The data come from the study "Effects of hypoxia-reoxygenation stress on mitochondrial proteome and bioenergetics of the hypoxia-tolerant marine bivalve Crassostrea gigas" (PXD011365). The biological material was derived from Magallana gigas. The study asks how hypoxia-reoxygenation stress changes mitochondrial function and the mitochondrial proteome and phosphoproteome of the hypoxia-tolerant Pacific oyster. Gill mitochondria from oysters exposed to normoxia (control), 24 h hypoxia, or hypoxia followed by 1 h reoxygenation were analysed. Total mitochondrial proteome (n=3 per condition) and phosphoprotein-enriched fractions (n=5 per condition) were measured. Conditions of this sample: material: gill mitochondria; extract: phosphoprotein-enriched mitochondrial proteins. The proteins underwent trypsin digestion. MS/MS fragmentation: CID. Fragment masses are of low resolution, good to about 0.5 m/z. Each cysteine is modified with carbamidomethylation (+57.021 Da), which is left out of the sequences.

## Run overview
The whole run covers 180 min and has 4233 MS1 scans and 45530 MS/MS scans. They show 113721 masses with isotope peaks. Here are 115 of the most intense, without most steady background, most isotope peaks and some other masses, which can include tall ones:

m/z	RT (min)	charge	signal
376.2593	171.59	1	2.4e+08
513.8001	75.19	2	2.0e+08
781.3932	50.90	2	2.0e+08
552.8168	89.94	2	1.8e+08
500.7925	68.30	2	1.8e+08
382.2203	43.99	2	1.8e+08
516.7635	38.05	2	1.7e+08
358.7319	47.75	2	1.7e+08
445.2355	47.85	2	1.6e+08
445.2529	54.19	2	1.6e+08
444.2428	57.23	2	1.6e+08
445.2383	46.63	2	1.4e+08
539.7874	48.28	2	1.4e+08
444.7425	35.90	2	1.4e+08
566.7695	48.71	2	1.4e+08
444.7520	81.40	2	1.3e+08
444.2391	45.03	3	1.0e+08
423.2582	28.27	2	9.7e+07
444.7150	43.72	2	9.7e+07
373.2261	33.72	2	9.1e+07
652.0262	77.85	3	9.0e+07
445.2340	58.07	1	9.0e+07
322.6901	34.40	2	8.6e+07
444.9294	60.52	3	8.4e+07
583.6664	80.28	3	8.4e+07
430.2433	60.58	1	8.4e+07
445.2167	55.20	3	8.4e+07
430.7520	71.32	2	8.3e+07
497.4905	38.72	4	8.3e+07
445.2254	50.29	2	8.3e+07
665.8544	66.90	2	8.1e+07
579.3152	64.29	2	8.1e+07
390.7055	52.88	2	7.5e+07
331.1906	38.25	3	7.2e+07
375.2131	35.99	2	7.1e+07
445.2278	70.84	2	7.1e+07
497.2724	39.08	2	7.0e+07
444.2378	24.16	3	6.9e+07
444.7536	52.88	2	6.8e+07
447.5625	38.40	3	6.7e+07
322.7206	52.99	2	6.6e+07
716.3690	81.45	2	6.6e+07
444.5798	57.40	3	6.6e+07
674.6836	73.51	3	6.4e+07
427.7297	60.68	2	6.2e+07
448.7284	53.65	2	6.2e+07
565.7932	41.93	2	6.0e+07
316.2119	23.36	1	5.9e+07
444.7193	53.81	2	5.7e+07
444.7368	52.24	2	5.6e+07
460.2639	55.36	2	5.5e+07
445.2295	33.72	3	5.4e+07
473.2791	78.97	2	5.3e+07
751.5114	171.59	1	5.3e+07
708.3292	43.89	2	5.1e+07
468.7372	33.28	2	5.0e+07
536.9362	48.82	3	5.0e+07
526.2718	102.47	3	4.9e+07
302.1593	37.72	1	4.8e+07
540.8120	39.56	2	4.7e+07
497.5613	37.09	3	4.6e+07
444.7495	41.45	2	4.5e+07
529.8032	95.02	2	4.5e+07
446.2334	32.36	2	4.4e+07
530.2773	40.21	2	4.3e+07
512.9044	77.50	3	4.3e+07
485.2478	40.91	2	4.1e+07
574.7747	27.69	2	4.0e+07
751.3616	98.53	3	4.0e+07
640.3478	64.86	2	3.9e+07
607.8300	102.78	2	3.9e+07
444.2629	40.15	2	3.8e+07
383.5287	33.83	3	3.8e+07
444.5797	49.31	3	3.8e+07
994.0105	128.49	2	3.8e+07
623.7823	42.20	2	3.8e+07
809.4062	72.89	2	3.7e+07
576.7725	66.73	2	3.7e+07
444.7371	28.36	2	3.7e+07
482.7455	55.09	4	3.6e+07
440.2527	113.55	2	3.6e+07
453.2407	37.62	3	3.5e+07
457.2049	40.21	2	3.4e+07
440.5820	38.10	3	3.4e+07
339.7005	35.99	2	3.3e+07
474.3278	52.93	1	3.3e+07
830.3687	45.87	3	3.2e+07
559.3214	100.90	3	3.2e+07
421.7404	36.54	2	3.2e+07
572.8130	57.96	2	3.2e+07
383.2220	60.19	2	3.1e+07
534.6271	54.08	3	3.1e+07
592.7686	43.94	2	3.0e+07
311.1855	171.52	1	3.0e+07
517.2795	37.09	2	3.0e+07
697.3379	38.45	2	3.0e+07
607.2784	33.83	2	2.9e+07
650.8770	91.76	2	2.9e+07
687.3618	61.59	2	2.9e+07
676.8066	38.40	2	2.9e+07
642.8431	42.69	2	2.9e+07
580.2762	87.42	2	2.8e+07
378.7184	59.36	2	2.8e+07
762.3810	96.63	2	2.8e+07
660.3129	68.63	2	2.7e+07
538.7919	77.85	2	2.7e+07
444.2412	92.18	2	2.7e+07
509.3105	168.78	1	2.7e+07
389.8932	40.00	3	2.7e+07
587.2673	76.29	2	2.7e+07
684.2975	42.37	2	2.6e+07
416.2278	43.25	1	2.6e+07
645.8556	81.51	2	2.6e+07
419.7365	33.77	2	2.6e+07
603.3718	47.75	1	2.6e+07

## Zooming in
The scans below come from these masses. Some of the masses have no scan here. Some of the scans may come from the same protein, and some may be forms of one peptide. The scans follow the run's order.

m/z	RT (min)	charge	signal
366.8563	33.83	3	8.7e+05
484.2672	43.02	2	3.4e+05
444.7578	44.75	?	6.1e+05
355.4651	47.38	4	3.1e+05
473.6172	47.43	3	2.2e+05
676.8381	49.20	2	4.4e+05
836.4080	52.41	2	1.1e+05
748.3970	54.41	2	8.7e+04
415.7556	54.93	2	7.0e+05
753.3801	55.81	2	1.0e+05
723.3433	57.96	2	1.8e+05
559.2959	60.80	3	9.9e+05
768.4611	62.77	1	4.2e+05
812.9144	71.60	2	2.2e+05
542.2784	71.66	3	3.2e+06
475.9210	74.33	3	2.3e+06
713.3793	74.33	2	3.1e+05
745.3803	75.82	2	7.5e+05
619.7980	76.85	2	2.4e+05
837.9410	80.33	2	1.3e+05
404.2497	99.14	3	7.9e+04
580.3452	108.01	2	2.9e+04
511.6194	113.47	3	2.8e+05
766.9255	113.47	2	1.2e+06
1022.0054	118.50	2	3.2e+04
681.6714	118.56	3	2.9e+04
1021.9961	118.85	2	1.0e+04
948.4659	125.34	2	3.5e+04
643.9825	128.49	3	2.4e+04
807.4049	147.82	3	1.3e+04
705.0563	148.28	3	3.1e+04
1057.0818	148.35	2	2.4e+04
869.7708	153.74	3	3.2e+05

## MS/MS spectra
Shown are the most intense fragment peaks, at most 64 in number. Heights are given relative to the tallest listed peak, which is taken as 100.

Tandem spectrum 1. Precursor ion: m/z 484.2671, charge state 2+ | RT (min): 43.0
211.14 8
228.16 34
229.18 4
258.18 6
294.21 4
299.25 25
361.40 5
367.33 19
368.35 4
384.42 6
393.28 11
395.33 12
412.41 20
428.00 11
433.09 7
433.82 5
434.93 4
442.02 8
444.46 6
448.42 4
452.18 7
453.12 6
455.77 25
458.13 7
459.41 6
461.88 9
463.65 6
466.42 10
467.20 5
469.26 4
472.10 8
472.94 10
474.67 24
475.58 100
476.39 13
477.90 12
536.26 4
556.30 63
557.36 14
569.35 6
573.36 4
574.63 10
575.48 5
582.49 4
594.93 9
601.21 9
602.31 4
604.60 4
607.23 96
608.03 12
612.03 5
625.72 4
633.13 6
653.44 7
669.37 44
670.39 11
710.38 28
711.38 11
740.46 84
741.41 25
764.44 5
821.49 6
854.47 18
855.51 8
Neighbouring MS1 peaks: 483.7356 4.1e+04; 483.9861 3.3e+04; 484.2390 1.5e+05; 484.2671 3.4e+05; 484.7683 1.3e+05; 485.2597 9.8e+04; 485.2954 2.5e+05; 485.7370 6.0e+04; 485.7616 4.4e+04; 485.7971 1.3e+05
Peaks accounted for:
| m/z | ion |
|---|---|
| 294.21 | y2 +M[+15.9949]K |
| 393.28 | y3 +V |
| 556.30 | y4 +Y |
| 669.37 | y5 +I |
| 740.46 | y6 +A |
| 854.47 | y7 +N |
| 428.00 | y7++ |
| 228.16 | b2 +IN |
| 299.25 | b3 +A |
| 412.41 | b4 +I |
| 821.49 | b7 +YVM[+15.9949] |
| 211.14 | b2-NH3 |
| 395.33 | b4-NH3 |
| 475.58 | p-H2O++ |
| 670.39 | y5 isotope |
| 741.41 | y6 isotope |
| 855.51 | y7 isotope |
Ranked matches: {"INAIYVM[+15.9949]K": "99%"}
Protein: Malectin domain-containing protein (A0A8W8KCS5, Magallana gigas)

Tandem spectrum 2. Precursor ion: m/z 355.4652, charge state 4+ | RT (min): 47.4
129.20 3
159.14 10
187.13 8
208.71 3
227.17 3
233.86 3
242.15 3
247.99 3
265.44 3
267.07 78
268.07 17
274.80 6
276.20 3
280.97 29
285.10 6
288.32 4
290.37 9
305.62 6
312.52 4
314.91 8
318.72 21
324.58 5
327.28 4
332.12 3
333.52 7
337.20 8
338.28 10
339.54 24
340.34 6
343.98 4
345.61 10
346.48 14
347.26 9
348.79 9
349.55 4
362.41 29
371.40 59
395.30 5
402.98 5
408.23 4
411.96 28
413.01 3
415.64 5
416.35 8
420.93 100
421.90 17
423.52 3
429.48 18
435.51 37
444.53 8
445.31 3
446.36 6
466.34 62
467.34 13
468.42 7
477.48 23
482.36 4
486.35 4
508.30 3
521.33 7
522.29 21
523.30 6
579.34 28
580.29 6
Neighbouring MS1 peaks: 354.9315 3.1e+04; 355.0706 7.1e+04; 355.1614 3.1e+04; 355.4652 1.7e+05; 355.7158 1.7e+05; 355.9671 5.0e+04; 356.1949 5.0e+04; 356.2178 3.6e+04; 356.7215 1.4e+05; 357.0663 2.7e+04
Peaks accounted for:
| m/z | ion |
|---|---|
| 371.40 | y6++ |
| 420.93 | y7++ +V |
| 477.48 | y8++ +L |
| 318.72 | y8+++ |
| 466.34 | b5 |
| 579.34 | b6 +L |
| 290.37 | b6++ |
| 362.41 | y6-H2O++ |
| 467.34 | b5 isotope |
| 580.29 | b6 isotope |
Ranked matches: {"TPVPALVLTDHKK": "95%"}
Protein: Nicastrin (CGI_10016545, K1Q961, Magallana gigas)

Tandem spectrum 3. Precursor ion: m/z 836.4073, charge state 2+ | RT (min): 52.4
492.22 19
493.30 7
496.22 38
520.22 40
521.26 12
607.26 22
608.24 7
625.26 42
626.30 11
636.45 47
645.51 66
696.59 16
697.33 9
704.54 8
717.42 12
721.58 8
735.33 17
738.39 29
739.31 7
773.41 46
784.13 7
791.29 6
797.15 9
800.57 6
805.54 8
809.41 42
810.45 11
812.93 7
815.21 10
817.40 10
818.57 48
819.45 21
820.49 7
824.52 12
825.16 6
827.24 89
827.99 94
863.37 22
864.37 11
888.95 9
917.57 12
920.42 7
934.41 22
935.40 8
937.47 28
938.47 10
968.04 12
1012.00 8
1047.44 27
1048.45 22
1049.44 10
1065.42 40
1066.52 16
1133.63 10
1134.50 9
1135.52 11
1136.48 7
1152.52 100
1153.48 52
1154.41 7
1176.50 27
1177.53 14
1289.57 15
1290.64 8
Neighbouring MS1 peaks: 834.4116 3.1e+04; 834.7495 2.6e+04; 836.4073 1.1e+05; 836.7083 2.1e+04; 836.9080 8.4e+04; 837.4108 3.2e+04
Peaks accounted for:
| m/z | ion |
|---|---|
| 496.22 | y4 |
| 625.26 | y5 +E |
| 738.39 | y6 +I |
| 809.41 | y7 +A |
| 937.47 | y8 +Q |
| 1065.42 | y9 +Q |
| 1152.52 | y10 +S |
| 1289.57 | y11 +H |
| 645.51 | y11++ |
| 520.22 | b5 |
| 607.26 | b6 +S |
| 735.33 | b7 +Q |
| 863.37 | b8 +Q |
| 934.41 | b9 +A |
| 1047.44 | b10 +I |
| 1176.50 | b11 +E |
| 791.29 | y7-H2O |
| 920.42 | y8-NH3 |
| 1135.52 | y10-NH3 |
| 492.22 | a5 |
| 827.24 | p-H2O++ |
| 521.26 | b5 isotope |
| 626.30 | y5 isotope |
| 739.31 | y6 isotope |
| 810.45 | y7 isotope |
| 864.37 | b8 isotope |
| 935.40 | b9 isotope |
| 938.47 | y8 isotope |
| 1066.52 | y9 isotope |
| 1136.48 | y10-NH3 isotope |
| 1153.48 | y10 isotope |
| 1177.53 | b11 isotope |
| 1290.64 | y11 isotope |
Ranked matches: {"[-17.0265]-QGTIHSQQAIEYGTR": "99%"}
Protein: Succinate--CoA ligase [ADP/GDP-forming] subunit alpha, mitochondrial (A0A8W8INR1, Magallana gigas)

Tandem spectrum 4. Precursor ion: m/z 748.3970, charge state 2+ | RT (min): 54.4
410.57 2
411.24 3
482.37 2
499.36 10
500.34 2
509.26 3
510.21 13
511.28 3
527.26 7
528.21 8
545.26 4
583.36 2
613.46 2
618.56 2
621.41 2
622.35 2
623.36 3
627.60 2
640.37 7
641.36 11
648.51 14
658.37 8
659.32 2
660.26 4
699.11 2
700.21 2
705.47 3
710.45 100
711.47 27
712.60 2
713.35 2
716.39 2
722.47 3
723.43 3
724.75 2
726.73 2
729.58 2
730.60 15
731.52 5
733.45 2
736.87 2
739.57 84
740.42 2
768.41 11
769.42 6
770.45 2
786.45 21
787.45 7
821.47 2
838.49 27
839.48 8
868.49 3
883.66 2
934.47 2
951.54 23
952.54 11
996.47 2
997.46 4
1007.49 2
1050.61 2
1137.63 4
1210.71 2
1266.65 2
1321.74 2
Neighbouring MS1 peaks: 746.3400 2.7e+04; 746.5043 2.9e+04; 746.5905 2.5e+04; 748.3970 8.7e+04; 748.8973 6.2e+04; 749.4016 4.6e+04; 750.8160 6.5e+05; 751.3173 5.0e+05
Peaks accounted for:
| m/z | ion |
|---|---|
| 499.36 | y4 |
| 613.46 | y5 +N |
| 710.45 | y6 +P |
| 838.49 | y7 +Q |
| 951.54 | y8 +L |
| 1137.63 | y10 +SV |
| 545.26 | b5 |
| 658.37 | b6 +L |
| 786.45 | b7 +Q |
| 997.46 | b9 +PN |
| 1321.74 | b12 +PNI |
| 482.37 | y4-NH3 |
| 527.26 | b5-H2O |
| 528.21 | b5-NH3 |
| 640.37 | b6-H2O |
| 641.36 | b6-NH3 |
| 768.41 | b7-H2O |
| 739.57 | p-H2O++ |
| 500.34 | y4 isotope |
| 659.32 | b6 isotope |
| 711.47 | y6 isotope |
| 787.45 | b7 isotope |
| 839.48 | y7 isotope |
| 952.54 | y8 isotope |
Ranked matches: {"QTESVLQPNPNIR": "99%"}
Protein: Endophilin-B1 (A0A8W8KLA3, Magallana gigas)

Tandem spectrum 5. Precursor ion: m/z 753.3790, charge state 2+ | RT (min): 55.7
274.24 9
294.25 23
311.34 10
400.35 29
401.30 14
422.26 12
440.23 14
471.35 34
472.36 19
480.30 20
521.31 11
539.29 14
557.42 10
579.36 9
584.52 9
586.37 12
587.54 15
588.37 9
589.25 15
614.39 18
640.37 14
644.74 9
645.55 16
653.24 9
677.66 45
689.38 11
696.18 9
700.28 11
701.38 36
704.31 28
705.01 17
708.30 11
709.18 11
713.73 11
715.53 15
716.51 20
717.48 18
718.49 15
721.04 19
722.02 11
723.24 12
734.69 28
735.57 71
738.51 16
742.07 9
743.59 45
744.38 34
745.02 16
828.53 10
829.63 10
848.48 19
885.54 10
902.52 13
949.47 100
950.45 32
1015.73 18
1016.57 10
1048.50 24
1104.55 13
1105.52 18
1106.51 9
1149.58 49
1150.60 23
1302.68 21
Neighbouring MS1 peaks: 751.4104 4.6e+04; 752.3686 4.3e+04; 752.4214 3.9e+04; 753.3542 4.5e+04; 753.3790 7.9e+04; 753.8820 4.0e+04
Peaks accounted for:
| m/z | ion |
|---|---|
| 614.39 | y6 |
| 701.38 | y7 +S |
| 848.48 | y8 +M[+15.9949] |
| 949.47 | y9 +T |
| 1048.50 | y10 +V |
| 1149.58 | y11 +T |
| 557.42 | b6 |
| 1302.68 | b13 |
| 440.23 | b5-H2O |
| 539.29 | b6-H2O |
| 640.37 | b7-H2O |
| 950.45 | y9 isotope |
| 1150.60 | y11 isotope |
Ranked matches: {"EAGVTVTM[+15.9949]SPAEIGK": "99%"}
Protein: Succinate--CoA ligase [ADP/GDP-forming] subunit alpha, mitochondrial (A0A8W8INR1, Magallana gigas)

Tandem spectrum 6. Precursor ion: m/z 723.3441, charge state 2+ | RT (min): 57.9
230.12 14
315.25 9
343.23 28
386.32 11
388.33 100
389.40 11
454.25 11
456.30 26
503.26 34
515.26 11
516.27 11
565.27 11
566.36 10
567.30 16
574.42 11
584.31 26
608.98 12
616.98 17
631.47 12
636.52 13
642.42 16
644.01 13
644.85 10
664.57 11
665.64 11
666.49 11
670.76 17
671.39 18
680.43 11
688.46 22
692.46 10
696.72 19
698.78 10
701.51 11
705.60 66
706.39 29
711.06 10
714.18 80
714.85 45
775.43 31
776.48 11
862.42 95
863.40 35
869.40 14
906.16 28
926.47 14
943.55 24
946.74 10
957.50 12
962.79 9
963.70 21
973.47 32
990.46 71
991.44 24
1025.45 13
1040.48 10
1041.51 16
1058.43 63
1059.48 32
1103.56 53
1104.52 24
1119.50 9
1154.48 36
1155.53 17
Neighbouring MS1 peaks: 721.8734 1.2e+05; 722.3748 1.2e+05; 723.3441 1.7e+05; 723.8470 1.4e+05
Peaks accounted for:
| m/z | ion |
|---|---|
| 503.26 | y5 |
| 574.42 | y6 +A |
| 688.46 | y7 +N |
| 775.43 | y8 +S |
| 862.42 | y9 +S |
| 990.46 | y10 +Q |
| 1103.56 | y11 +L |
| 608.98 | y12++ +I |
| 230.12 | b2 +N[+0.9840]N |
| 343.23 | b3 +I |
| 456.30 | b4 +L |
| 584.31 | b5 +Q |
| 671.39 | b6 +S |
| 943.55 | b9 +SNA |
| 1058.43 | b10 +D |
| 973.47 | y10-NH3 |
| 567.30 | b5-NH3 |
| 926.47 | b9-NH3 |
| 1040.48 | b10-H2O |
| 1041.51 | b10-NH3 |
| 315.25 | a3 |
| 388.33 | y4 or y8++ |
| 714.18 | p-H2O++ |
| 776.48 | y8 isotope |
| 863.40 | y9 isotope |
| 991.44 | y10 isotope |
| 1059.48 | b10 isotope |
| 1104.52 | y11 isotope |
Ranked matches: {"N[+0.9840]NILQSSNADPSGK": "55%", "NN[+0.9840]ILQSSNADPSGK": "45%"}
Protein: Neutral alpha-glucosidase AB (CGI_10028648, K1RB91, Magallana gigas)

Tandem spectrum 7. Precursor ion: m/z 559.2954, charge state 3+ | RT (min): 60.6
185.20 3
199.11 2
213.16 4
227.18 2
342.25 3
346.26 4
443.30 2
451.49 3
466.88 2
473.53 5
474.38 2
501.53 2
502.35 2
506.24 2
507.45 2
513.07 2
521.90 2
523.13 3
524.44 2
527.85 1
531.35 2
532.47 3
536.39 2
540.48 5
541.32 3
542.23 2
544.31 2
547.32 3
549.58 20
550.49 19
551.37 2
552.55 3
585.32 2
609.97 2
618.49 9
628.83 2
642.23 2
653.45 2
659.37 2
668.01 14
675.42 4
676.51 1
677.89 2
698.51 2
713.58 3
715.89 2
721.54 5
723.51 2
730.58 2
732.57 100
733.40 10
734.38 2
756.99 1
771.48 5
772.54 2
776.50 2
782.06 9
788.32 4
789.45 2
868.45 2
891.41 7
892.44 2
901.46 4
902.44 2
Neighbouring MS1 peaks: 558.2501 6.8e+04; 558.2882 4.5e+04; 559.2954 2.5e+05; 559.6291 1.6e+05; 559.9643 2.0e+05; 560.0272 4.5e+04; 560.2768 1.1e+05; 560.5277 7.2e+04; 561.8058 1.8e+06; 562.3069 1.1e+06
Peaks accounted for:
| m/z | ion |
|---|---|
| 618.49 | y10++ |
| 668.01 | y11++ +V |
| 732.57 | y12++ +E |
| 782.06 | y13++ +V |
| 213.16 | b2 +IV |
| 342.25 | b3 +E |
| 185.20 | a2 |
Ranked matches: {"IVEVNQLAYREEGR": "85%"}
Protein: Nicastrin (CGI_10016545, K1Q961, Magallana gigas)

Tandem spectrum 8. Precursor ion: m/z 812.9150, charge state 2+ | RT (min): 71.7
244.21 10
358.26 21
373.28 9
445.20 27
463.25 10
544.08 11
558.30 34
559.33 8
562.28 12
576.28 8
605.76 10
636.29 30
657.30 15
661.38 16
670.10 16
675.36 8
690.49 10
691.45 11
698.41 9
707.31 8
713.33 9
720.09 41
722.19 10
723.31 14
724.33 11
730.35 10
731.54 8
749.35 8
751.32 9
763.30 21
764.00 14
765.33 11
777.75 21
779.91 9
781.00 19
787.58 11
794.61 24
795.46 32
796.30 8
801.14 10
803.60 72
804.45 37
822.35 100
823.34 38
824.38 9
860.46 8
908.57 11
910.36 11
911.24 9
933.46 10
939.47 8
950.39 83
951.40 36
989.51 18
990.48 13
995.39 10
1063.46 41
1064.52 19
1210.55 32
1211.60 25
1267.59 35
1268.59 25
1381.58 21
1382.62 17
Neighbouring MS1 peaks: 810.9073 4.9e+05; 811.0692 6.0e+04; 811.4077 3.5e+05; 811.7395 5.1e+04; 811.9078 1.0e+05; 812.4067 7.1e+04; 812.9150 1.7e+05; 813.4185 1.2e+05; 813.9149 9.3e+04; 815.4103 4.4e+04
Peaks accounted for:
| m/z | ion |
|---|---|
| 244.21 | y2 +PK |
| 358.26 | y3 +N |
| 636.29 | y5 +YD |
| 765.33 | y6 +E |
| 822.35 | y7 +G |
| 950.39 | y8 +K |
| 1063.46 | y9 +I |
| 1210.55 | y10 +F |
| 605.76 | y10++ |
| 720.09 | y12++ +VE |
| 763.30 | y13++ +S |
| 562.28 | b5 |
| 675.36 | b6 +I |
| 860.46 | b8 +KG |
| 989.51 | b9 +E |
| 1267.59 | b11 +YD |
| 1381.58 | b12 +N |
| 691.45 | b12++ |
| 657.30 | b6-H2O |
| 823.34 | y7 isotope |
| 951.40 | y8 isotope |
| 990.48 | b9 isotope |
| 1064.52 | y9 isotope |
| 1211.60 | y10 isotope |
| 1268.59 | b11 isotope |
| 1382.62 | b12 isotope |
Ranked matches: {"VSVEFIKGEYDNPK": "99%"}
Protein: Malectin domain-containing protein (A0A8W8KCS5, Magallana gigas)

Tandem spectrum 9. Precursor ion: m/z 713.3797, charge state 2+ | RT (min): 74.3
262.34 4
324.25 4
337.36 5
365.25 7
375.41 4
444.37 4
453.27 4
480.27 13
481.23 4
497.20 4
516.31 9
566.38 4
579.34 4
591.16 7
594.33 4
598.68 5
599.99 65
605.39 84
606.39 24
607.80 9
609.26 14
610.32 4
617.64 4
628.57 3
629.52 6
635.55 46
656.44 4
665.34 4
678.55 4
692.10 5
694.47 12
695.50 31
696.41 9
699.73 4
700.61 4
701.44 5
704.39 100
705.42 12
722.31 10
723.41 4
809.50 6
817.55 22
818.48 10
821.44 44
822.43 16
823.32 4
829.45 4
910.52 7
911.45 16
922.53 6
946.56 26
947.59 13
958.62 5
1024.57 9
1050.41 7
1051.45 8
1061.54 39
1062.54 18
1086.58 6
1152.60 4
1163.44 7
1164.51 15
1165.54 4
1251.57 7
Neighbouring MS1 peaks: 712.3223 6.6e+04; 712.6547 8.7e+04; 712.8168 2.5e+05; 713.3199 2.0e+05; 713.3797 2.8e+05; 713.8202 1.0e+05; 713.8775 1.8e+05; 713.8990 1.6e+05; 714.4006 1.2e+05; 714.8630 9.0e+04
Peaks accounted for:
| m/z | ion |
|---|---|
| 605.39 | y5 |
| 817.55 | y7 +IV |
| 946.56 | y8 +E |
| 1061.54 | y9 +D |
| 599.99 | y10++ +H |
| 635.55 | y11++ +A |
| 365.25 | b4 |
| 480.27 | b5 +D |
| 609.26 | b6 +E |
| 722.31 | b7 +I |
| 821.44 | b8 +V |
| 1152.60 | b11 +PFS |
| 337.36 | a4 |
| 694.47 | a7 |
| 481.23 | b5 isotope |
| 606.39 | y5 isotope |
| 610.32 | b6 isotope |
| 723.41 | b7 isotope |
| 818.48 | y7 isotope |
| 822.43 | b8 isotope |
| 947.59 | y8 isotope |
| 1062.54 | y9 isotope |
Ranked matches: {"GVAHDEIVPFSVR": "99%"}
Protein: Malectin domain-containing protein (A0A8W8KCS5, Magallana gigas)

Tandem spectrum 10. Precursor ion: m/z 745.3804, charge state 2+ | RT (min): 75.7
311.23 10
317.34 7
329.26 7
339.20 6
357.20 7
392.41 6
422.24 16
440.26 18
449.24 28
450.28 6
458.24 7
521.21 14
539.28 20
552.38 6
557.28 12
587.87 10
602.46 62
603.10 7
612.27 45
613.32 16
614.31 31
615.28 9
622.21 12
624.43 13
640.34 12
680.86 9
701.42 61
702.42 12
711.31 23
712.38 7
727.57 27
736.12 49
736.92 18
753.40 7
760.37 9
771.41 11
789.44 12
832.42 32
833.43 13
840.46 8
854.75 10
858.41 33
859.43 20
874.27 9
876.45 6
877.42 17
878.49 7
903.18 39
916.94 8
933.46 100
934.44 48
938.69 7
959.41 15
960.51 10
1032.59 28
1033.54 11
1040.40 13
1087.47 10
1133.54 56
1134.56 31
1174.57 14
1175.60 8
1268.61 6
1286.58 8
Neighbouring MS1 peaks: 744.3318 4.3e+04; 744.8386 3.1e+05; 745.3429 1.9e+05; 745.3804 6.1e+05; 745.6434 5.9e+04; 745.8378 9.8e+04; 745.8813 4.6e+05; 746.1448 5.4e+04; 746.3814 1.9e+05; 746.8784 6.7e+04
Against scan 5, the neutral mass is about 16.00 Da lighter. The peaks in common include scan 5's b6, y6 and y7. Moved by the same mass: scan 5's b13 to 1286.58, y8 to 832.42, y9 to 933.46, y10 to 1032.59, y11 to 1133.54.
Peaks accounted for:
| m/z | ion |
|---|---|
| 317.34 | y3 +IGK |
| 614.31 | y6 +PAE |
| 701.42 | y7 +S |
| 832.42 | y8 +M |
| 933.46 | y9 +T |
| 1032.59 | y10 +V |
| 1133.54 | y11 +T |
| 680.86 | y14++ +AGV |
| 357.20 | b4 |
| 458.24 | b5 +T |
| 557.28 | b6 +V |
| 789.44 | b8 +TM |
| 876.45 | b9 +S |
| 1286.58 | b13 |
| 339.20 | b4-H2O |
| 440.26 | b5-H2O |
| 539.28 | b6-H2O |
| 640.34 | b7-H2O |
| 771.41 | b8-H2O |
| 858.41 | b9-H2O |
| 1268.61 | b13-H2O |
| 329.26 | a4 |
| 736.12 | p-H2O++ |
| 615.28 | y6 isotope |
| 702.42 | y7 isotope |
| 833.43 | y8 isotope |
| 859.43 | b9-H2O isotope |
| 934.44 | y9 isotope |
| 1033.54 | y10 isotope |
| 1134.56 | y11 isotope |
Ranked matches: {"EAGVTVTMSPAEIGK": "99%"}
Protein: Succinate--CoA ligase [ADP/GDP-forming] subunit alpha, mitochondrial (A0A8W8INR1, Magallana gigas)

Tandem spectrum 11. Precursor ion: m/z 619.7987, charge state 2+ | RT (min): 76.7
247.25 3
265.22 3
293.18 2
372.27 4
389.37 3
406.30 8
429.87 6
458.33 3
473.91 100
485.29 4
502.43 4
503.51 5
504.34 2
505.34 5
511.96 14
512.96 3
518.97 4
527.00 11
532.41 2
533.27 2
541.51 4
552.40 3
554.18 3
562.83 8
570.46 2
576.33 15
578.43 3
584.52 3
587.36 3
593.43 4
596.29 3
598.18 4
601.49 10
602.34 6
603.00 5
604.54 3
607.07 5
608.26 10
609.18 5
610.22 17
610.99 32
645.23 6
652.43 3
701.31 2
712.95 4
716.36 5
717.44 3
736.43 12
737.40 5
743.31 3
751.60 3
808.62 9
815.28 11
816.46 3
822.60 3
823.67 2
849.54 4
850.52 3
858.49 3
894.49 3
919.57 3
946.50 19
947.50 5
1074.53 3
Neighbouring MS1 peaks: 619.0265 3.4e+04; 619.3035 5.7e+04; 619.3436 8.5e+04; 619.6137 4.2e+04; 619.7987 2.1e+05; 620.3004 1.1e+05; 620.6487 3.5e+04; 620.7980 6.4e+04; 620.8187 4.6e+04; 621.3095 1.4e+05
Peaks accounted for:
| m/z | ion |
|---|---|
| 406.30 | y3 +QMK |
| 505.34 | y4 +V |
| 576.33 | y5 +A |
| 736.43 | y6 +C |
| 849.54 | y7 +L |
| 946.50 | y8 +P |
| 473.91 | y8++ |
| 293.18 | b2 +EY |
| 372.27 | b3-H2O |
| 485.29 | b4-H2O |
| 716.36 | b6-H2O |
| 1074.53 | b9-H2O |
| 265.22 | a2 |
| 610.99 | p-H2O++ |
| 737.40 | y6 isotope |
| 947.50 | y8 isotope |
Ranked matches: {"EYPLCAVQMK": "99%"}
Protein: Nicastrin (CGI_10016545, K1Q961, Magallana gigas)

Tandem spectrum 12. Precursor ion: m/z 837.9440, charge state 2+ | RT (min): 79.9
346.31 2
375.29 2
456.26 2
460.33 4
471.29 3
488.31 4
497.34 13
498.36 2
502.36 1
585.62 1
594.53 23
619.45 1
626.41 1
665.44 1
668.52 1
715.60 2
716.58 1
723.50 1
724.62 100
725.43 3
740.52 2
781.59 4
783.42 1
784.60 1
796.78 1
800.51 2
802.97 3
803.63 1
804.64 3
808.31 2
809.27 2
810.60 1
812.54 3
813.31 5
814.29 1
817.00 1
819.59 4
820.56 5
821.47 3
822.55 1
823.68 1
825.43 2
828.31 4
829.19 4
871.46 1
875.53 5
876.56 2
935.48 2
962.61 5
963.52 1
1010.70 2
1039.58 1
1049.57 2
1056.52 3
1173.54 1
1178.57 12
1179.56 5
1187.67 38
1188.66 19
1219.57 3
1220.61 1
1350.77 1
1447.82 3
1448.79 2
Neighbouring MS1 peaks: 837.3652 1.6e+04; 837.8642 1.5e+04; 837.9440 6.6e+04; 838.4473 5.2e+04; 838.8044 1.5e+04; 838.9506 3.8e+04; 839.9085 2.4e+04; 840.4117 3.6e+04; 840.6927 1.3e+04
Peaks accounted for:
| m/z | ion |
|---|---|
| 875.53 | y8 |
| 962.61 | y9 +S |
| 1187.67 | y11 +PQ |
| 594.53 | y11++ |
| 1447.82 | y13 +PY |
| 724.62 | y13++ |
| 781.59 | y14++ +N |
| 488.31 | b4 |
| 471.29 | b4-NH3 |
| 460.33 | a4 |
| 829.19 | p-H2O++ |
| 876.56 | y8 isotope |
| 963.52 | y9 isotope |
| 1188.66 | y11 isotope |
| 1448.79 | y13 isotope |
Ranked matches: {"LNPYPQSPLYGAVQK": "99%"}
Protein: 39S ribosomal protein L27, mitochondrial (A0A8W8JAJ5, Magallana gigas)

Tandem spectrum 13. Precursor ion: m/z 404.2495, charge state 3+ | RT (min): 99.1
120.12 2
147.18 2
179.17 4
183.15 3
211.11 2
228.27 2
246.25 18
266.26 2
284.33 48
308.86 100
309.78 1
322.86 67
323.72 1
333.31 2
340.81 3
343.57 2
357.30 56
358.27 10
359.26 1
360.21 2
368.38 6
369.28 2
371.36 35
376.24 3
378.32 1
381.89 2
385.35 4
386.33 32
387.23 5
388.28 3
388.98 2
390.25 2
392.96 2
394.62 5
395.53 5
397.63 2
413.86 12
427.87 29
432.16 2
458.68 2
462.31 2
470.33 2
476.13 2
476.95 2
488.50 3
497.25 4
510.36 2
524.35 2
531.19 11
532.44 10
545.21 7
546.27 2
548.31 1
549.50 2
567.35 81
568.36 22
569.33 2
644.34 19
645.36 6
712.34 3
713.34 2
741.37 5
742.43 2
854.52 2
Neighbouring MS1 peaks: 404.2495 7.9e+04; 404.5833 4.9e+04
Peaks accounted for:
| m/z | ion |
|---|---|
| 357.30 | y3 +PLK |
| 179.17 | y3++ |
| 470.33 | y4 +I |
| 567.35 | y5 +P |
| 284.33 | y5++ |
| 340.81 | y6++ +I |
| 390.25 | y7++ +V |
| 532.44 | y9++ +FH |
| 531.19 | b4 |
| 644.34 | b5 +I |
| 322.86 | b5++ |
| 741.37 | b6 +P |
| 371.36 | b6++ |
| 427.87 | b7++ +I |
| 358.27 | y3 isotope |
| 568.36 | y5 isotope |
| 645.36 | b5 isotope |
| 742.43 | b6 isotope |
Ranked matches: {"FFHVIPIPLK": "99%"}
Protein: 39S ribosomal protein L27, mitochondrial (A0A8W8JAJ5, Magallana gigas)

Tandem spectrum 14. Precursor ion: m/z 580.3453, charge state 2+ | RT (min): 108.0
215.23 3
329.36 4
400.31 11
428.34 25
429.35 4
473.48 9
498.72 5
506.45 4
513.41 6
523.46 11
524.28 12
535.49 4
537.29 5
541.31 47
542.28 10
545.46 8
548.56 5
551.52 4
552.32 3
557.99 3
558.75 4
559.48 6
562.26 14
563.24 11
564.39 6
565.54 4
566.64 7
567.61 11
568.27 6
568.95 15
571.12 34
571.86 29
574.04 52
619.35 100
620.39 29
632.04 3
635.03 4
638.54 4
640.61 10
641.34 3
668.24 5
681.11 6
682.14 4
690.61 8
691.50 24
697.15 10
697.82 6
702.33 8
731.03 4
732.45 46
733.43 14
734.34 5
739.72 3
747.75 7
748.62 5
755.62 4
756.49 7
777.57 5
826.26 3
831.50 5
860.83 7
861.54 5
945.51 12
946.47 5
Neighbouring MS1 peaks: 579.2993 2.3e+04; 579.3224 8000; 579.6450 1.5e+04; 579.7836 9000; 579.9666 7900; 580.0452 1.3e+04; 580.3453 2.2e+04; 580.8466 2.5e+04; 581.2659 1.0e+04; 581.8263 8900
Peaks accounted for:
| m/z | ion |
|---|---|
| 619.35 | y5 |
| 732.45 | y6 +I |
| 831.50 | y7 +V |
| 945.51 | y8 +N |
| 473.48 | y8++ |
| 215.23 | b2 +LT |
| 428.34 | b4 +NV |
| 541.31 | b5 +I |
| 524.28 | b5-NH3 |
| 400.31 | a4 |
| 571.12 | p-H2O++ |
| 429.35 | b4 isotope |
| 542.28 | b5 isotope |
| 733.43 | y6 isotope |
| 946.47 | y8 isotope |
Ranked matches: {"LTNVIPSFLR": "99%"}
Protein: Mitochondrial nucleoid factor 1 (A0A8W8HSC2, Magallana gigas)

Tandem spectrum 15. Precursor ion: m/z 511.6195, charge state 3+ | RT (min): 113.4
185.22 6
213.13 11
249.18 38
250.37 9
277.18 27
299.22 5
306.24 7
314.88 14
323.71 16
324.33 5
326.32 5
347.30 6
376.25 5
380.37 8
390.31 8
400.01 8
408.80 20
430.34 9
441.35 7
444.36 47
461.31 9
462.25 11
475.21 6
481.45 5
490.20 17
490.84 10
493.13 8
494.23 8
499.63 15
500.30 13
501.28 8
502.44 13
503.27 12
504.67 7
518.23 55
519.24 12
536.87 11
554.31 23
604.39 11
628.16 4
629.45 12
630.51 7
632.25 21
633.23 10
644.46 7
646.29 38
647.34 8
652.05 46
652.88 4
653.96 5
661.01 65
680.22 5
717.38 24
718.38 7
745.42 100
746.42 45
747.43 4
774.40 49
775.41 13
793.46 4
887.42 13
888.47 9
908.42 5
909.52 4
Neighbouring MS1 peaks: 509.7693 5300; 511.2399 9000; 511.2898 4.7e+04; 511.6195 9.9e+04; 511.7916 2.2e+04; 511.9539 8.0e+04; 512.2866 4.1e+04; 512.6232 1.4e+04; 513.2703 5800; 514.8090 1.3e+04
Peaks accounted for:
| m/z | ion |
|---|---|
| 347.30 | y3 +TAR |
| 461.31 | y4 +N |
| 518.23 | y5 +G |
| 646.29 | y6 +Q |
| 323.71 | y6++ |
| 380.37 | y7++ +L |
| 408.80 | y8++ +G |
| 490.20 | y9++ +Y |
| 604.39 | y11++ +DL |
| 661.01 | y12++ +L |
| 213.13 | b2 +LV |
| 326.32 | b3 +L |
| 441.35 | b4 +D |
| 554.31 | b5 +L |
| 717.38 | b6 +Y |
| 774.40 | b7 +G |
| 887.42 | b8 +L |
| 444.36 | b8++ |
| 536.87 | b10++ +QG |
| 644.46 | b12++ +NT |
| 185.22 | a2 |
| 519.24 | y5 isotope |
| 647.34 | y6 isotope |
| 718.38 | b6 isotope |
| 775.41 | b7 isotope |
| 888.47 | b8 isotope |
Ranked matches: {"LVLDLYGLQGNTAR": "99%"}
Protein: Neutral alpha-glucosidase AB (CGI_10028648, K1RB91, Magallana gigas)

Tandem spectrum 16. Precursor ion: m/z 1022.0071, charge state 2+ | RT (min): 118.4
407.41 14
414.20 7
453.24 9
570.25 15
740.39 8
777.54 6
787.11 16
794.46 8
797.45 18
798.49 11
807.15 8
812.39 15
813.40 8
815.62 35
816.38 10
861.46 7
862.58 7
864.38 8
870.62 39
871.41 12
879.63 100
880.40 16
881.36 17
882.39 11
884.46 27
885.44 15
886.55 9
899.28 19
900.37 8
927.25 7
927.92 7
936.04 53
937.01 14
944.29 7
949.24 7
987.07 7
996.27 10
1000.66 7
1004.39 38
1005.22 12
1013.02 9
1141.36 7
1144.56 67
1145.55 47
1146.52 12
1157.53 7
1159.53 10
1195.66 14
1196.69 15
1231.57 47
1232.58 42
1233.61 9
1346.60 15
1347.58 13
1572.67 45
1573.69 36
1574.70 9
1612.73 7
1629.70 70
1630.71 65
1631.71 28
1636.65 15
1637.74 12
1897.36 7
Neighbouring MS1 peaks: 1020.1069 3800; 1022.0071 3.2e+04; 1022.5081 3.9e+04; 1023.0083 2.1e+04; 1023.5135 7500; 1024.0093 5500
Peaks accounted for:
| m/z | ion |
|---|---|
| 570.25 | y4 |
| 740.39 | y6 +GL |
| 797.45 | y7 +G |
| 884.46 | y8 +S |
| 1144.56 | y10 +PY |
| 1231.57 | y11 +S |
| 1346.60 | y12 +D |
| 1572.67 | y14 +PE |
| 787.11 | y14++ |
| 1629.70 | y15 +G |
| 815.62 | y15++ |
| 879.63 | y16++ +Q |
| 936.04 | y17++ +I |
| 414.20 | b4 |
| 812.39 | b8 |
| 899.28 | b9 +S |
| 996.27 | b10 +P |
| 1159.53 | b11 +Y |
| 1636.65 | b16 |
| 1612.73 | y15-NH3 |
| 453.24 | b5-H2O |
| 881.36 | b9-H2O |
| 1141.36 | b11-H2O |
| 1013.02 | p-H2O++ |
| 798.49 | y7 isotope |
| 813.40 | b8 isotope |
| 882.39 | b9-H2O isotope |
| 885.44 | y8 isotope |
| 900.37 | b9 isotope |
| 1145.55 | y10 isotope |
| 1232.58 | y11 isotope |
| 1347.58 | y12 isotope |
| 1573.69 | y14 isotope |
| 1630.71 | y15 isotope |
| 1637.74 | b16 isotope |
Ranked matches: {"ATIQGPEDSPYSGGLYFLK": "99%"}
Protein: Ubiquitin-conjugating enzyme E2-17 kDa (CGI_10021366, K1RAH6, Magallana gigas)

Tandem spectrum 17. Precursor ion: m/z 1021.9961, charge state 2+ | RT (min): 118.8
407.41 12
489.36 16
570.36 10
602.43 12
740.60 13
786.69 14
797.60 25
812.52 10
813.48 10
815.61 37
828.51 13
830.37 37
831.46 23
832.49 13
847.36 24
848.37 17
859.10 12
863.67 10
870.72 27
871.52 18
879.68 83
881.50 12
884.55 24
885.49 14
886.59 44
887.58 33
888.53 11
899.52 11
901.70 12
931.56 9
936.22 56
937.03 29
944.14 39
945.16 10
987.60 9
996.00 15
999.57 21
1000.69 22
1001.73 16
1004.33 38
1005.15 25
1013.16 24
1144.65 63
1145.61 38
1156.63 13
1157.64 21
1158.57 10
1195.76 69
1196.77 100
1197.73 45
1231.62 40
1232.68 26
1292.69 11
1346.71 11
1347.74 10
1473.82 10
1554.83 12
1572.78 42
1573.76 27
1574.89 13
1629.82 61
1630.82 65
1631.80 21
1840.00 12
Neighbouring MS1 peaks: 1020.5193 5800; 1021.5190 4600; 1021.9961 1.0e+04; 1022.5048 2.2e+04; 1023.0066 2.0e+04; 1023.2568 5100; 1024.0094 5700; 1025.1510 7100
The same precursor as scan 16 and at about the same time. The peaks in common include that scan's y10, y11, y12, y14, y15, y15++, y16++ and y17++.
Peaks accounted for:
| m/z | ion |
|---|---|
| 407.41 | y3 +FLK |
| 570.36 | y4 +Y |
| 740.60 | y6 +GL |
| 797.60 | y7 +G |
| 884.55 | y8 +S |
| 1144.65 | y10 +PY |
| 1231.62 | y11 +S |
| 1346.71 | y12 +D |
| 1572.78 | y14 +PE |
| 1629.82 | y15 +G |
| 815.61 | y15++ |
| 879.68 | y16++ +Q |
| 936.22 | y17++ +I |
| 812.52 | b8 |
| 899.52 | b9 +S |
| 1473.82 | b15 |
| 1554.83 | y14-H2O |
| 881.50 | b9-H2O |
| 1013.16 | p-H2O++ |
| 885.49 | y8 isotope |
| 1145.61 | y10 isotope |
| 1232.68 | y11 isotope |
| 1347.74 | y12 isotope |
| 1573.76 | y14 isotope |
| 1630.82 | y15 isotope |
Ranked matches: {"ATIQGPEDSPYSGGLYFLK": "90%"}
Protein: Ubiquitin-conjugating enzyme E2-17 kDa (CGI_10021366, K1RAH6, Magallana gigas)

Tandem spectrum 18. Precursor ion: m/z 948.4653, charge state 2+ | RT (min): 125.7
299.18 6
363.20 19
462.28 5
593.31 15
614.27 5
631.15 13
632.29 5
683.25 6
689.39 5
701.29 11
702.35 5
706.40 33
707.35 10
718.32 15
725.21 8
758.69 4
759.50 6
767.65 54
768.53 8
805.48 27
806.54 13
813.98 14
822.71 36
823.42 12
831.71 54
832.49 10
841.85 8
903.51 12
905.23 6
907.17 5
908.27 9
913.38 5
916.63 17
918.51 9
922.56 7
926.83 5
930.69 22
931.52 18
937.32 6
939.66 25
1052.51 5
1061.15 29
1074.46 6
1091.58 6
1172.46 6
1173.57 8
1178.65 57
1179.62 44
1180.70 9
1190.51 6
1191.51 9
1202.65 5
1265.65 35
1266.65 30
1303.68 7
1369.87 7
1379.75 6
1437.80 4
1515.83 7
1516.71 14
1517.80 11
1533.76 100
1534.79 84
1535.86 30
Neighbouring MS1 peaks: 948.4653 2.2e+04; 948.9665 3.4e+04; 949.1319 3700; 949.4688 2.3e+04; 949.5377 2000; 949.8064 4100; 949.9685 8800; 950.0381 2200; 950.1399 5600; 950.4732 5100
Peaks accounted for:
| m/z | ion |
|---|---|
| 462.28 | y4 |
| 593.31 | y5 +M |
| 706.40 | y6 +L |
| 805.48 | y7 +V |
| 918.51 | y8 +I |
| 1178.65 | y10 +PY |
| 1265.65 | y11 +S |
| 1379.75 | y12 +N |
| 1533.76 | y14 +PG |
| 767.65 | y14++ |
| 831.71 | y15++ +Q |
| 905.23 | y16++ +M[+15.9949] |
| 363.20 | b3 +SM[+15.9949]Q |
| 631.15 | b6 +PGN |
| 718.32 | b7 +S |
| 1091.58 | b10 +PYI |
| 1190.51 | b11 +V |
| 1303.68 | b12 +L |
| 689.39 | y6-NH3 |
| 1515.83 | y14-H2O |
| 1516.71 | y14-NH3 |
| 614.27 | b6-NH3 |
| 701.29 | b7-NH3 |
| 1074.46 | b10-NH3 |
| 1172.46 | b11-H2O |
| 1173.57 | b11-NH3 |
| 939.66 | p-H2O++ |
| 632.29 | b6 isotope |
| 702.35 | b7-NH3 isotope |
| 707.35 | y6 isotope |
| 806.54 | y7 isotope |
| 1179.62 | y10 isotope |
| 1266.65 | y11 isotope |
| 1517.80 | y14-NH3 isotope |
| 1534.79 | y14 isotope |
Ranked matches: {"SM[+15.9949]QPGNSPYIVLMDSLK": "99%"}
Protein: Neutral alpha-glucosidase AB (CGI_10028648, K1RB91, Magallana gigas)

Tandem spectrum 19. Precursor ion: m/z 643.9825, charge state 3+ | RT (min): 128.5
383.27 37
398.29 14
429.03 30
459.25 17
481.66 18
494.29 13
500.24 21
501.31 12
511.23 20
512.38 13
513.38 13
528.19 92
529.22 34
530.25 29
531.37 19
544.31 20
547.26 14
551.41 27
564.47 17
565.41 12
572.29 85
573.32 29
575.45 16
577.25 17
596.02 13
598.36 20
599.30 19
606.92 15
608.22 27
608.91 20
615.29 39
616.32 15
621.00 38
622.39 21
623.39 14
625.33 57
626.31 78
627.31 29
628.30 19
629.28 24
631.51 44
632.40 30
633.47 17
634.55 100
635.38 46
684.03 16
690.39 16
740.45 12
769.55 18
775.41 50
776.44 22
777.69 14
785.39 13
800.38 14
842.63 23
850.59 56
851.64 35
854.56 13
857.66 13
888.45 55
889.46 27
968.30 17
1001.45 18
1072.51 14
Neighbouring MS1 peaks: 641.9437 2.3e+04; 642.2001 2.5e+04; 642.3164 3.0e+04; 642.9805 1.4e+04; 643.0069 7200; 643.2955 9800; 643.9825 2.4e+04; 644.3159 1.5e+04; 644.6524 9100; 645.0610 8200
Peaks accounted for: none
Ranked matches: unknown

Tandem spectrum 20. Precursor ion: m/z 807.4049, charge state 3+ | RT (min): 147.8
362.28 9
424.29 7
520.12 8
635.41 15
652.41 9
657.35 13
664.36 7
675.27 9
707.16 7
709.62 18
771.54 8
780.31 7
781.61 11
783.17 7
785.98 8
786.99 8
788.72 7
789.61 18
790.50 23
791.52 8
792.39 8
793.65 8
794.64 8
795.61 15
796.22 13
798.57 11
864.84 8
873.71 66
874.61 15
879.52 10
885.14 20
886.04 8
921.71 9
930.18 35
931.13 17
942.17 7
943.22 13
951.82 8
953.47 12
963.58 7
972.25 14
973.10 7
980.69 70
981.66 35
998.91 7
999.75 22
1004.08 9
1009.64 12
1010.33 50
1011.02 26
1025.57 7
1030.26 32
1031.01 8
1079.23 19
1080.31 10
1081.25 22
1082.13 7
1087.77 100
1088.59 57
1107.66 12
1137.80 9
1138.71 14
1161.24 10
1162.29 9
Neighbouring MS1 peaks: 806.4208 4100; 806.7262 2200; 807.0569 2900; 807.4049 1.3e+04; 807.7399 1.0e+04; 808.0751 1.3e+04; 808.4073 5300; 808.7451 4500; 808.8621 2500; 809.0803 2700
Peaks accounted for:
| m/z | ion |
|---|---|
| 424.29 | y3 +YNK |
| 652.41 | y5 +DI |
| 879.52 | y7 +NL |
| 1107.66 | y9 +VE |
| 873.71 | y15++ |
| 930.18 | y16++ +L |
| 980.69 | y17++ +T |
| 1030.26 | y18++ +V |
| 1087.77 | y19++ +D |
| 1161.24 | y20++ +F |
| 362.28 | b3 +VFD |
| 675.27 | b6 +VTL |
| 790.50 | b7 +N[+0.9840] |
| 707.16 | b13++ |
| 771.54 | b14++ +E |
| 885.14 | b16++ +NL |
| 998.91 | b18++ +DI |
| 1137.80 | b20++ +YN |
| 657.35 | b12++ or b6-H2O |
| 791.52 | b7 isotope |
Ranked matches: {"VFDVTLN[+0.9840]GEHTVVENLDIYNK": "90%"}
Protein: Malectin domain-containing protein (A0A8W8KCS5, Magallana gigas)

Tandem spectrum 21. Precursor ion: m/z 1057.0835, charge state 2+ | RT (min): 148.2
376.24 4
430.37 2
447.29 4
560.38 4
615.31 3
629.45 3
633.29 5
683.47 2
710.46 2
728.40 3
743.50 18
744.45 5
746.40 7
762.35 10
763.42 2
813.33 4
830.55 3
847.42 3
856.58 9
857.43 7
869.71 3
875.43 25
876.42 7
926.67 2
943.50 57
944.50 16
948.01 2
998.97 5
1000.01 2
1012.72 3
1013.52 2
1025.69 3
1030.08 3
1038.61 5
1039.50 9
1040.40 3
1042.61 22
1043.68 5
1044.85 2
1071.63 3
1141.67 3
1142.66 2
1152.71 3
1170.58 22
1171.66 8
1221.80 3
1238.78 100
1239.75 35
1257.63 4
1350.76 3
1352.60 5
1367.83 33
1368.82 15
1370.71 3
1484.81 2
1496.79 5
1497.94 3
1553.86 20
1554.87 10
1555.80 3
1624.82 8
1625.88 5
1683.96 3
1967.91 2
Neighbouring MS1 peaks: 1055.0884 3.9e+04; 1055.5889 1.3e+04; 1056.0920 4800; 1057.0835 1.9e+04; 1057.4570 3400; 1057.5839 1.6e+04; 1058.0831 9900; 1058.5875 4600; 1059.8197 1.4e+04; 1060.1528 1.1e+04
Peaks accounted for:
| m/z | ion |
|---|---|
| 430.37 | y4 |
| 629.45 | y6 +AQ |
| 743.50 | y7 +N |
| 856.58 | y8 +I |
| 943.50 | y9 +S |
| 1042.61 | y10 +V |
| 1141.67 | y11 +V |
| 1238.78 | y12 +P |
| 1367.83 | y13 +E |
| 1496.79 | y14 +E |
| 1553.86 | y15 +G |
| 1624.82 | y16 +A |
| 869.71 | y17++ +I |
| 376.24 | b3 +IDF |
| 560.38 | b5 +IA |
| 746.40 | b7 +GE |
| 875.43 | b8 +E |
| 1071.63 | b10 +PV |
| 1170.58 | b11 +V |
| 1257.63 | b12 +S |
| 1370.71 | b13 +I |
| 1484.81 | b14 +N |
| 1555.80 | b15 +A |
| 1683.96 | b16 +Q |
| 1025.69 | y10-NH3 |
| 1221.80 | y12-NH3 |
| 1350.76 | y13-NH3 |
| 728.40 | b7-H2O |
| 1152.71 | b11-H2O |
| 847.42 | a8 |
| 744.45 | y7 isotope |
| 876.42 | b8 isotope |
| 1043.68 | y10 isotope |
| 1171.66 | b11 isotope |
| 1239.75 | y12 isotope |
| 1368.82 | y13 isotope |
| 1497.94 | y14 isotope |
| 1554.87 | y15 isotope |
| 1625.88 | y16 isotope |
Ranked matches: {"IDFIAGEEPVVSINAQGLLK": "99%"}
Protein: a variant or close relative of Neutral alpha-glucosidase AB (CGI_10028648, K1RB91, Magallana gigas)

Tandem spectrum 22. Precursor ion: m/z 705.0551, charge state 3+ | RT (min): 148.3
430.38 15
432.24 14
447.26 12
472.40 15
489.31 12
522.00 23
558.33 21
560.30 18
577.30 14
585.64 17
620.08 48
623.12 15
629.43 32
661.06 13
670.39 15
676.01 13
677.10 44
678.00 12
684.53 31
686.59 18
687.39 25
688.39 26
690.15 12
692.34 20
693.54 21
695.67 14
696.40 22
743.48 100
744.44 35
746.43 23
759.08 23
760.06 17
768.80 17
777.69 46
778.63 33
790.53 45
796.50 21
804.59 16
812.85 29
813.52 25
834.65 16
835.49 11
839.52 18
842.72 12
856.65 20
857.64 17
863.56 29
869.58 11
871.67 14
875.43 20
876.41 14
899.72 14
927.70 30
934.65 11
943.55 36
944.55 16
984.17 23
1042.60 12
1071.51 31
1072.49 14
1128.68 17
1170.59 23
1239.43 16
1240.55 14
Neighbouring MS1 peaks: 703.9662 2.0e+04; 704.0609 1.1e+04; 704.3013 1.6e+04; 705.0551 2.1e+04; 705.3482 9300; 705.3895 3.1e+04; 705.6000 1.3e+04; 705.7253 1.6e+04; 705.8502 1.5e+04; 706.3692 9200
Same neutral mass as scan 21, in a different charge state and at about the same time. Recurring here: scan 21's b11, y4, y6, y7, y8, y9, y10 and y17++.
Peaks accounted for:
| m/z | ion |
|---|---|
| 430.38 | y4 |
| 558.33 | y5 +Q |
| 629.43 | y6 +A |
| 743.48 | y7 +N |
| 856.65 | y8 +I |
| 943.55 | y9 +S |
| 472.40 | y9++ |
| 1042.60 | y10 +V |
| 522.00 | y10++ |
| 620.08 | y12++ +PV |
| 684.53 | y13++ +E |
| 777.69 | y15++ +GE |
| 812.85 | y16++ +A |
| 869.58 | y17++ +I |
| 489.31 | b4 |
| 560.30 | b5 +A |
| 746.43 | b7 +GE |
| 875.43 | b8 +E |
| 1071.51 | b10 +PV |
| 1170.59 | b11 +V |
| 842.72 | b16++ |
| 927.70 | b18++ +GL |
| 984.17 | b19++ +L |
| 839.52 | y8-NH3 |
| 677.10 | b13-H2O++ |
| 744.44 | y7 isotope |
| 876.41 | b8 isotope |
| 944.55 | y9 isotope |
| 1072.49 | b10 isotope |
Ranked matches: {"IDFIAGEEPVVSINAQGLLK": "99%"}
Protein: a variant or close relative of Neutral alpha-glucosidase AB (CGI_10028648, K1RB91, Magallana gigas)

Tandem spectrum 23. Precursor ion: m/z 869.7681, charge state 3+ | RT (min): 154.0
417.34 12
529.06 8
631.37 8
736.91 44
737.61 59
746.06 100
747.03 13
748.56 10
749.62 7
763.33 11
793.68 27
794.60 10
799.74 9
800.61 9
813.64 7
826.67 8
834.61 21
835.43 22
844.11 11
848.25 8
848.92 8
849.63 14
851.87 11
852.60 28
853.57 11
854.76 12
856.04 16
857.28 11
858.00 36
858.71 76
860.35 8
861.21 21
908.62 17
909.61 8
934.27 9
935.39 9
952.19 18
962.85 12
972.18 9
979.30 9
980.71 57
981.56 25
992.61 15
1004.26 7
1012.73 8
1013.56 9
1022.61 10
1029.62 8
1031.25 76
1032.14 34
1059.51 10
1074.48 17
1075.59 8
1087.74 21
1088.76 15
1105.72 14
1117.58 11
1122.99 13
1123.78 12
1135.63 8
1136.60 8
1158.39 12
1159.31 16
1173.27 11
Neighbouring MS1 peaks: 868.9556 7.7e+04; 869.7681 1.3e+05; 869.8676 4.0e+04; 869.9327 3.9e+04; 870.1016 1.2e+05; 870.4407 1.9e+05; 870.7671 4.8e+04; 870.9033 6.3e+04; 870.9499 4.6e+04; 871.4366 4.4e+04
Peaks accounted for:
| m/z | ion |
|---|---|
| 763.33 | y5 |
| 736.91 | y12++ |
| 793.68 | y13++ +L |
| 858.00 | y14++ +E |
| 908.62 | y15++ +T |
| 952.19 | y16++ +S |
| 980.71 | y17++ +G |
| 1031.25 | y18++ +T |
| 1087.74 | y19++ +L |
| 1122.99 | y20++ +A |
| 1135.63 | b11 |
| 848.92 | y14-H2O++ |
| 631.37 | b6-NH3 |
Ranked matches: {"QYAALTGSTELPPLFAIAYHQCR": "99%"}
Protein: Neutral alpha-glucosidase AB (CGI_10028648, K1RB91, Magallana gigas)

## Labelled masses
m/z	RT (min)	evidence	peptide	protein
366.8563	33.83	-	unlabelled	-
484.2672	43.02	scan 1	INAIYVM[+15.9949]K	Malectin domain-containing protein (A0A8W8KCS5)
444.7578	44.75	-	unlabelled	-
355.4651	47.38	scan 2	TPVPALVLTDHKK	Nicastrin (K1Q961)
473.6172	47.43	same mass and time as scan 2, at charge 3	TPVPALVLTDHKK	Nicastrin (K1Q961)
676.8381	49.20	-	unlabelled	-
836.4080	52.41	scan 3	[-17.0265]-QGTIHSQQAIEYGTR	Succinate--CoA ligase [ADP/GDP-forming] subunit alpha, mitochondrial (A0A8W8INR1)
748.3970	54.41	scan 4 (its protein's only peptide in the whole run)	QTESVLQPNPNIR	Endophilin-B1 (A0A8W8KLA3) (rests on one peptide)
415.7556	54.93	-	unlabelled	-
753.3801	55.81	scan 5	EAGVTVTM[+15.9949]SPAEIGK	Succinate--CoA ligase [ADP/GDP-forming] subunit alpha, mitochondrial (A0A8W8INR1)
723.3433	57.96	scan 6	N[+0.9840]NILQSSNADPSGK (site uncertain)	Neutral alpha-glucosidase AB (K1RB91)
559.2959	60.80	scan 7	IVEVNQLAYREEGR	Nicastrin (K1Q961)
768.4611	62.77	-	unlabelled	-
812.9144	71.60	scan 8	VSVEFIKGEYDNPK	Malectin domain-containing protein (A0A8W8KCS5)
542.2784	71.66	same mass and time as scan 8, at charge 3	VSVEFIKGEYDNPK	Malectin domain-containing protein (A0A8W8KCS5)
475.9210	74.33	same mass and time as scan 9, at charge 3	GVAHDEIVPFSVR	Malectin domain-containing protein (A0A8W8KCS5)
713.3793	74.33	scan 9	GVAHDEIVPFSVR	Malectin domain-containing protein (A0A8W8KCS5)
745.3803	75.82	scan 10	EAGVTVTMSPAEIGK	Succinate--CoA ligase [ADP/GDP-forming] subunit alpha, mitochondrial (A0A8W8INR1)
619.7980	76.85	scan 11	EYPLCAVQMK	Nicastrin (K1Q961)
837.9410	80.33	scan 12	LNPYPQSPLYGAVQK	39S ribosomal protein L27, mitochondrial (A0A8W8JAJ5)
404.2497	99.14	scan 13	FFHVIPIPLK	39S ribosomal protein L27, mitochondrial (A0A8W8JAJ5)
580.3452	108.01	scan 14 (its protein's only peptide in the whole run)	LTNVIPSFLR	Mitochondrial nucleoid factor 1 (A0A8W8HSC2) (rests on one peptide)
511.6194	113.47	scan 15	LVLDLYGLQGNTAR	Neutral alpha-glucosidase AB (K1RB91)
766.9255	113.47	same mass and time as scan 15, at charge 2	LVLDLYGLQGNTAR	Neutral alpha-glucosidase AB (K1RB91)
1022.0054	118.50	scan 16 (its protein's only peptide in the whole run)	ATIQGPEDSPYSGGLYFLK	Ubiquitin-conjugating enzyme E2-17 kDa (K1RAH6) (rests on one peptide)
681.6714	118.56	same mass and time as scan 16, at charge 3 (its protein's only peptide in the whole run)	ATIQGPEDSPYSGGLYFLK	Ubiquitin-conjugating enzyme E2-17 kDa (K1RAH6) (rests on one peptide)
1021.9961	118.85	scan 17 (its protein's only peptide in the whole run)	ATIQGPEDSPYSGGLYFLK	Ubiquitin-conjugating enzyme E2-17 kDa (K1RAH6) (rests on one peptide)
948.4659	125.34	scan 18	SM[+15.9949]QPGNSPYIVLMDSLK	Neutral alpha-glucosidase AB (K1RB91)
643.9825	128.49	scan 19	unlabelled	-
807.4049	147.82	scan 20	VFDVTLN[+0.9840]GEHTVVENLDIYNK	Malectin domain-containing protein (A0A8W8KCS5)
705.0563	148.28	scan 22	IDFIAGEEPVVSINAQGLLK	a variant or close relative of Neutral alpha-glucosidase AB (K1RB91)
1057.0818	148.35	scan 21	IDFIAGEEPVVSINAQGLLK	a variant or close relative of Neutral alpha-glucosidase AB (K1RB91)
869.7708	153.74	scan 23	QYAALTGSTELPPLFAIAYHQCR	Neutral alpha-glucosidase AB (K1RB91)

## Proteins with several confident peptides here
- Scans 1, 8, 9 and 20: 4 peptides of Malectin domain-containing protein (A0A8W8KCS5, Magallana gigas). These scans cover residues 132-152, 156-168 and 185-206 of its 283 residues.
- Scans 2, 7 and 11: 3 peptides of Nicastrin (CGI_10016545, K1Q961, Magallana gigas). These scans cover residues 173-182, 326-339 and 397-409 of its 673 residues.
- Scans 3, 5 and 10: 2 peptides of Succinate--CoA ligase [ADP/GDP-forming] subunit alpha, mitochondrial (A0A8W8INR1, Magallana gigas). These scans cover residues 47-61 and 300-314 of its 343 residues.
- Scans 6, 15, 18, 21, 22 and 23: 5 peptides of Neutral alpha-glucosidase AB (CGI_10028648, K1RB91, Magallana gigas) or of its close relatives.
- Scans 12 and 13: 2 peptides of 39S ribosomal protein L27, mitochondrial (A0A8W8JAJ5, Magallana gigas). These scans cover residues 109-123 and 131-140 of its 149 residues.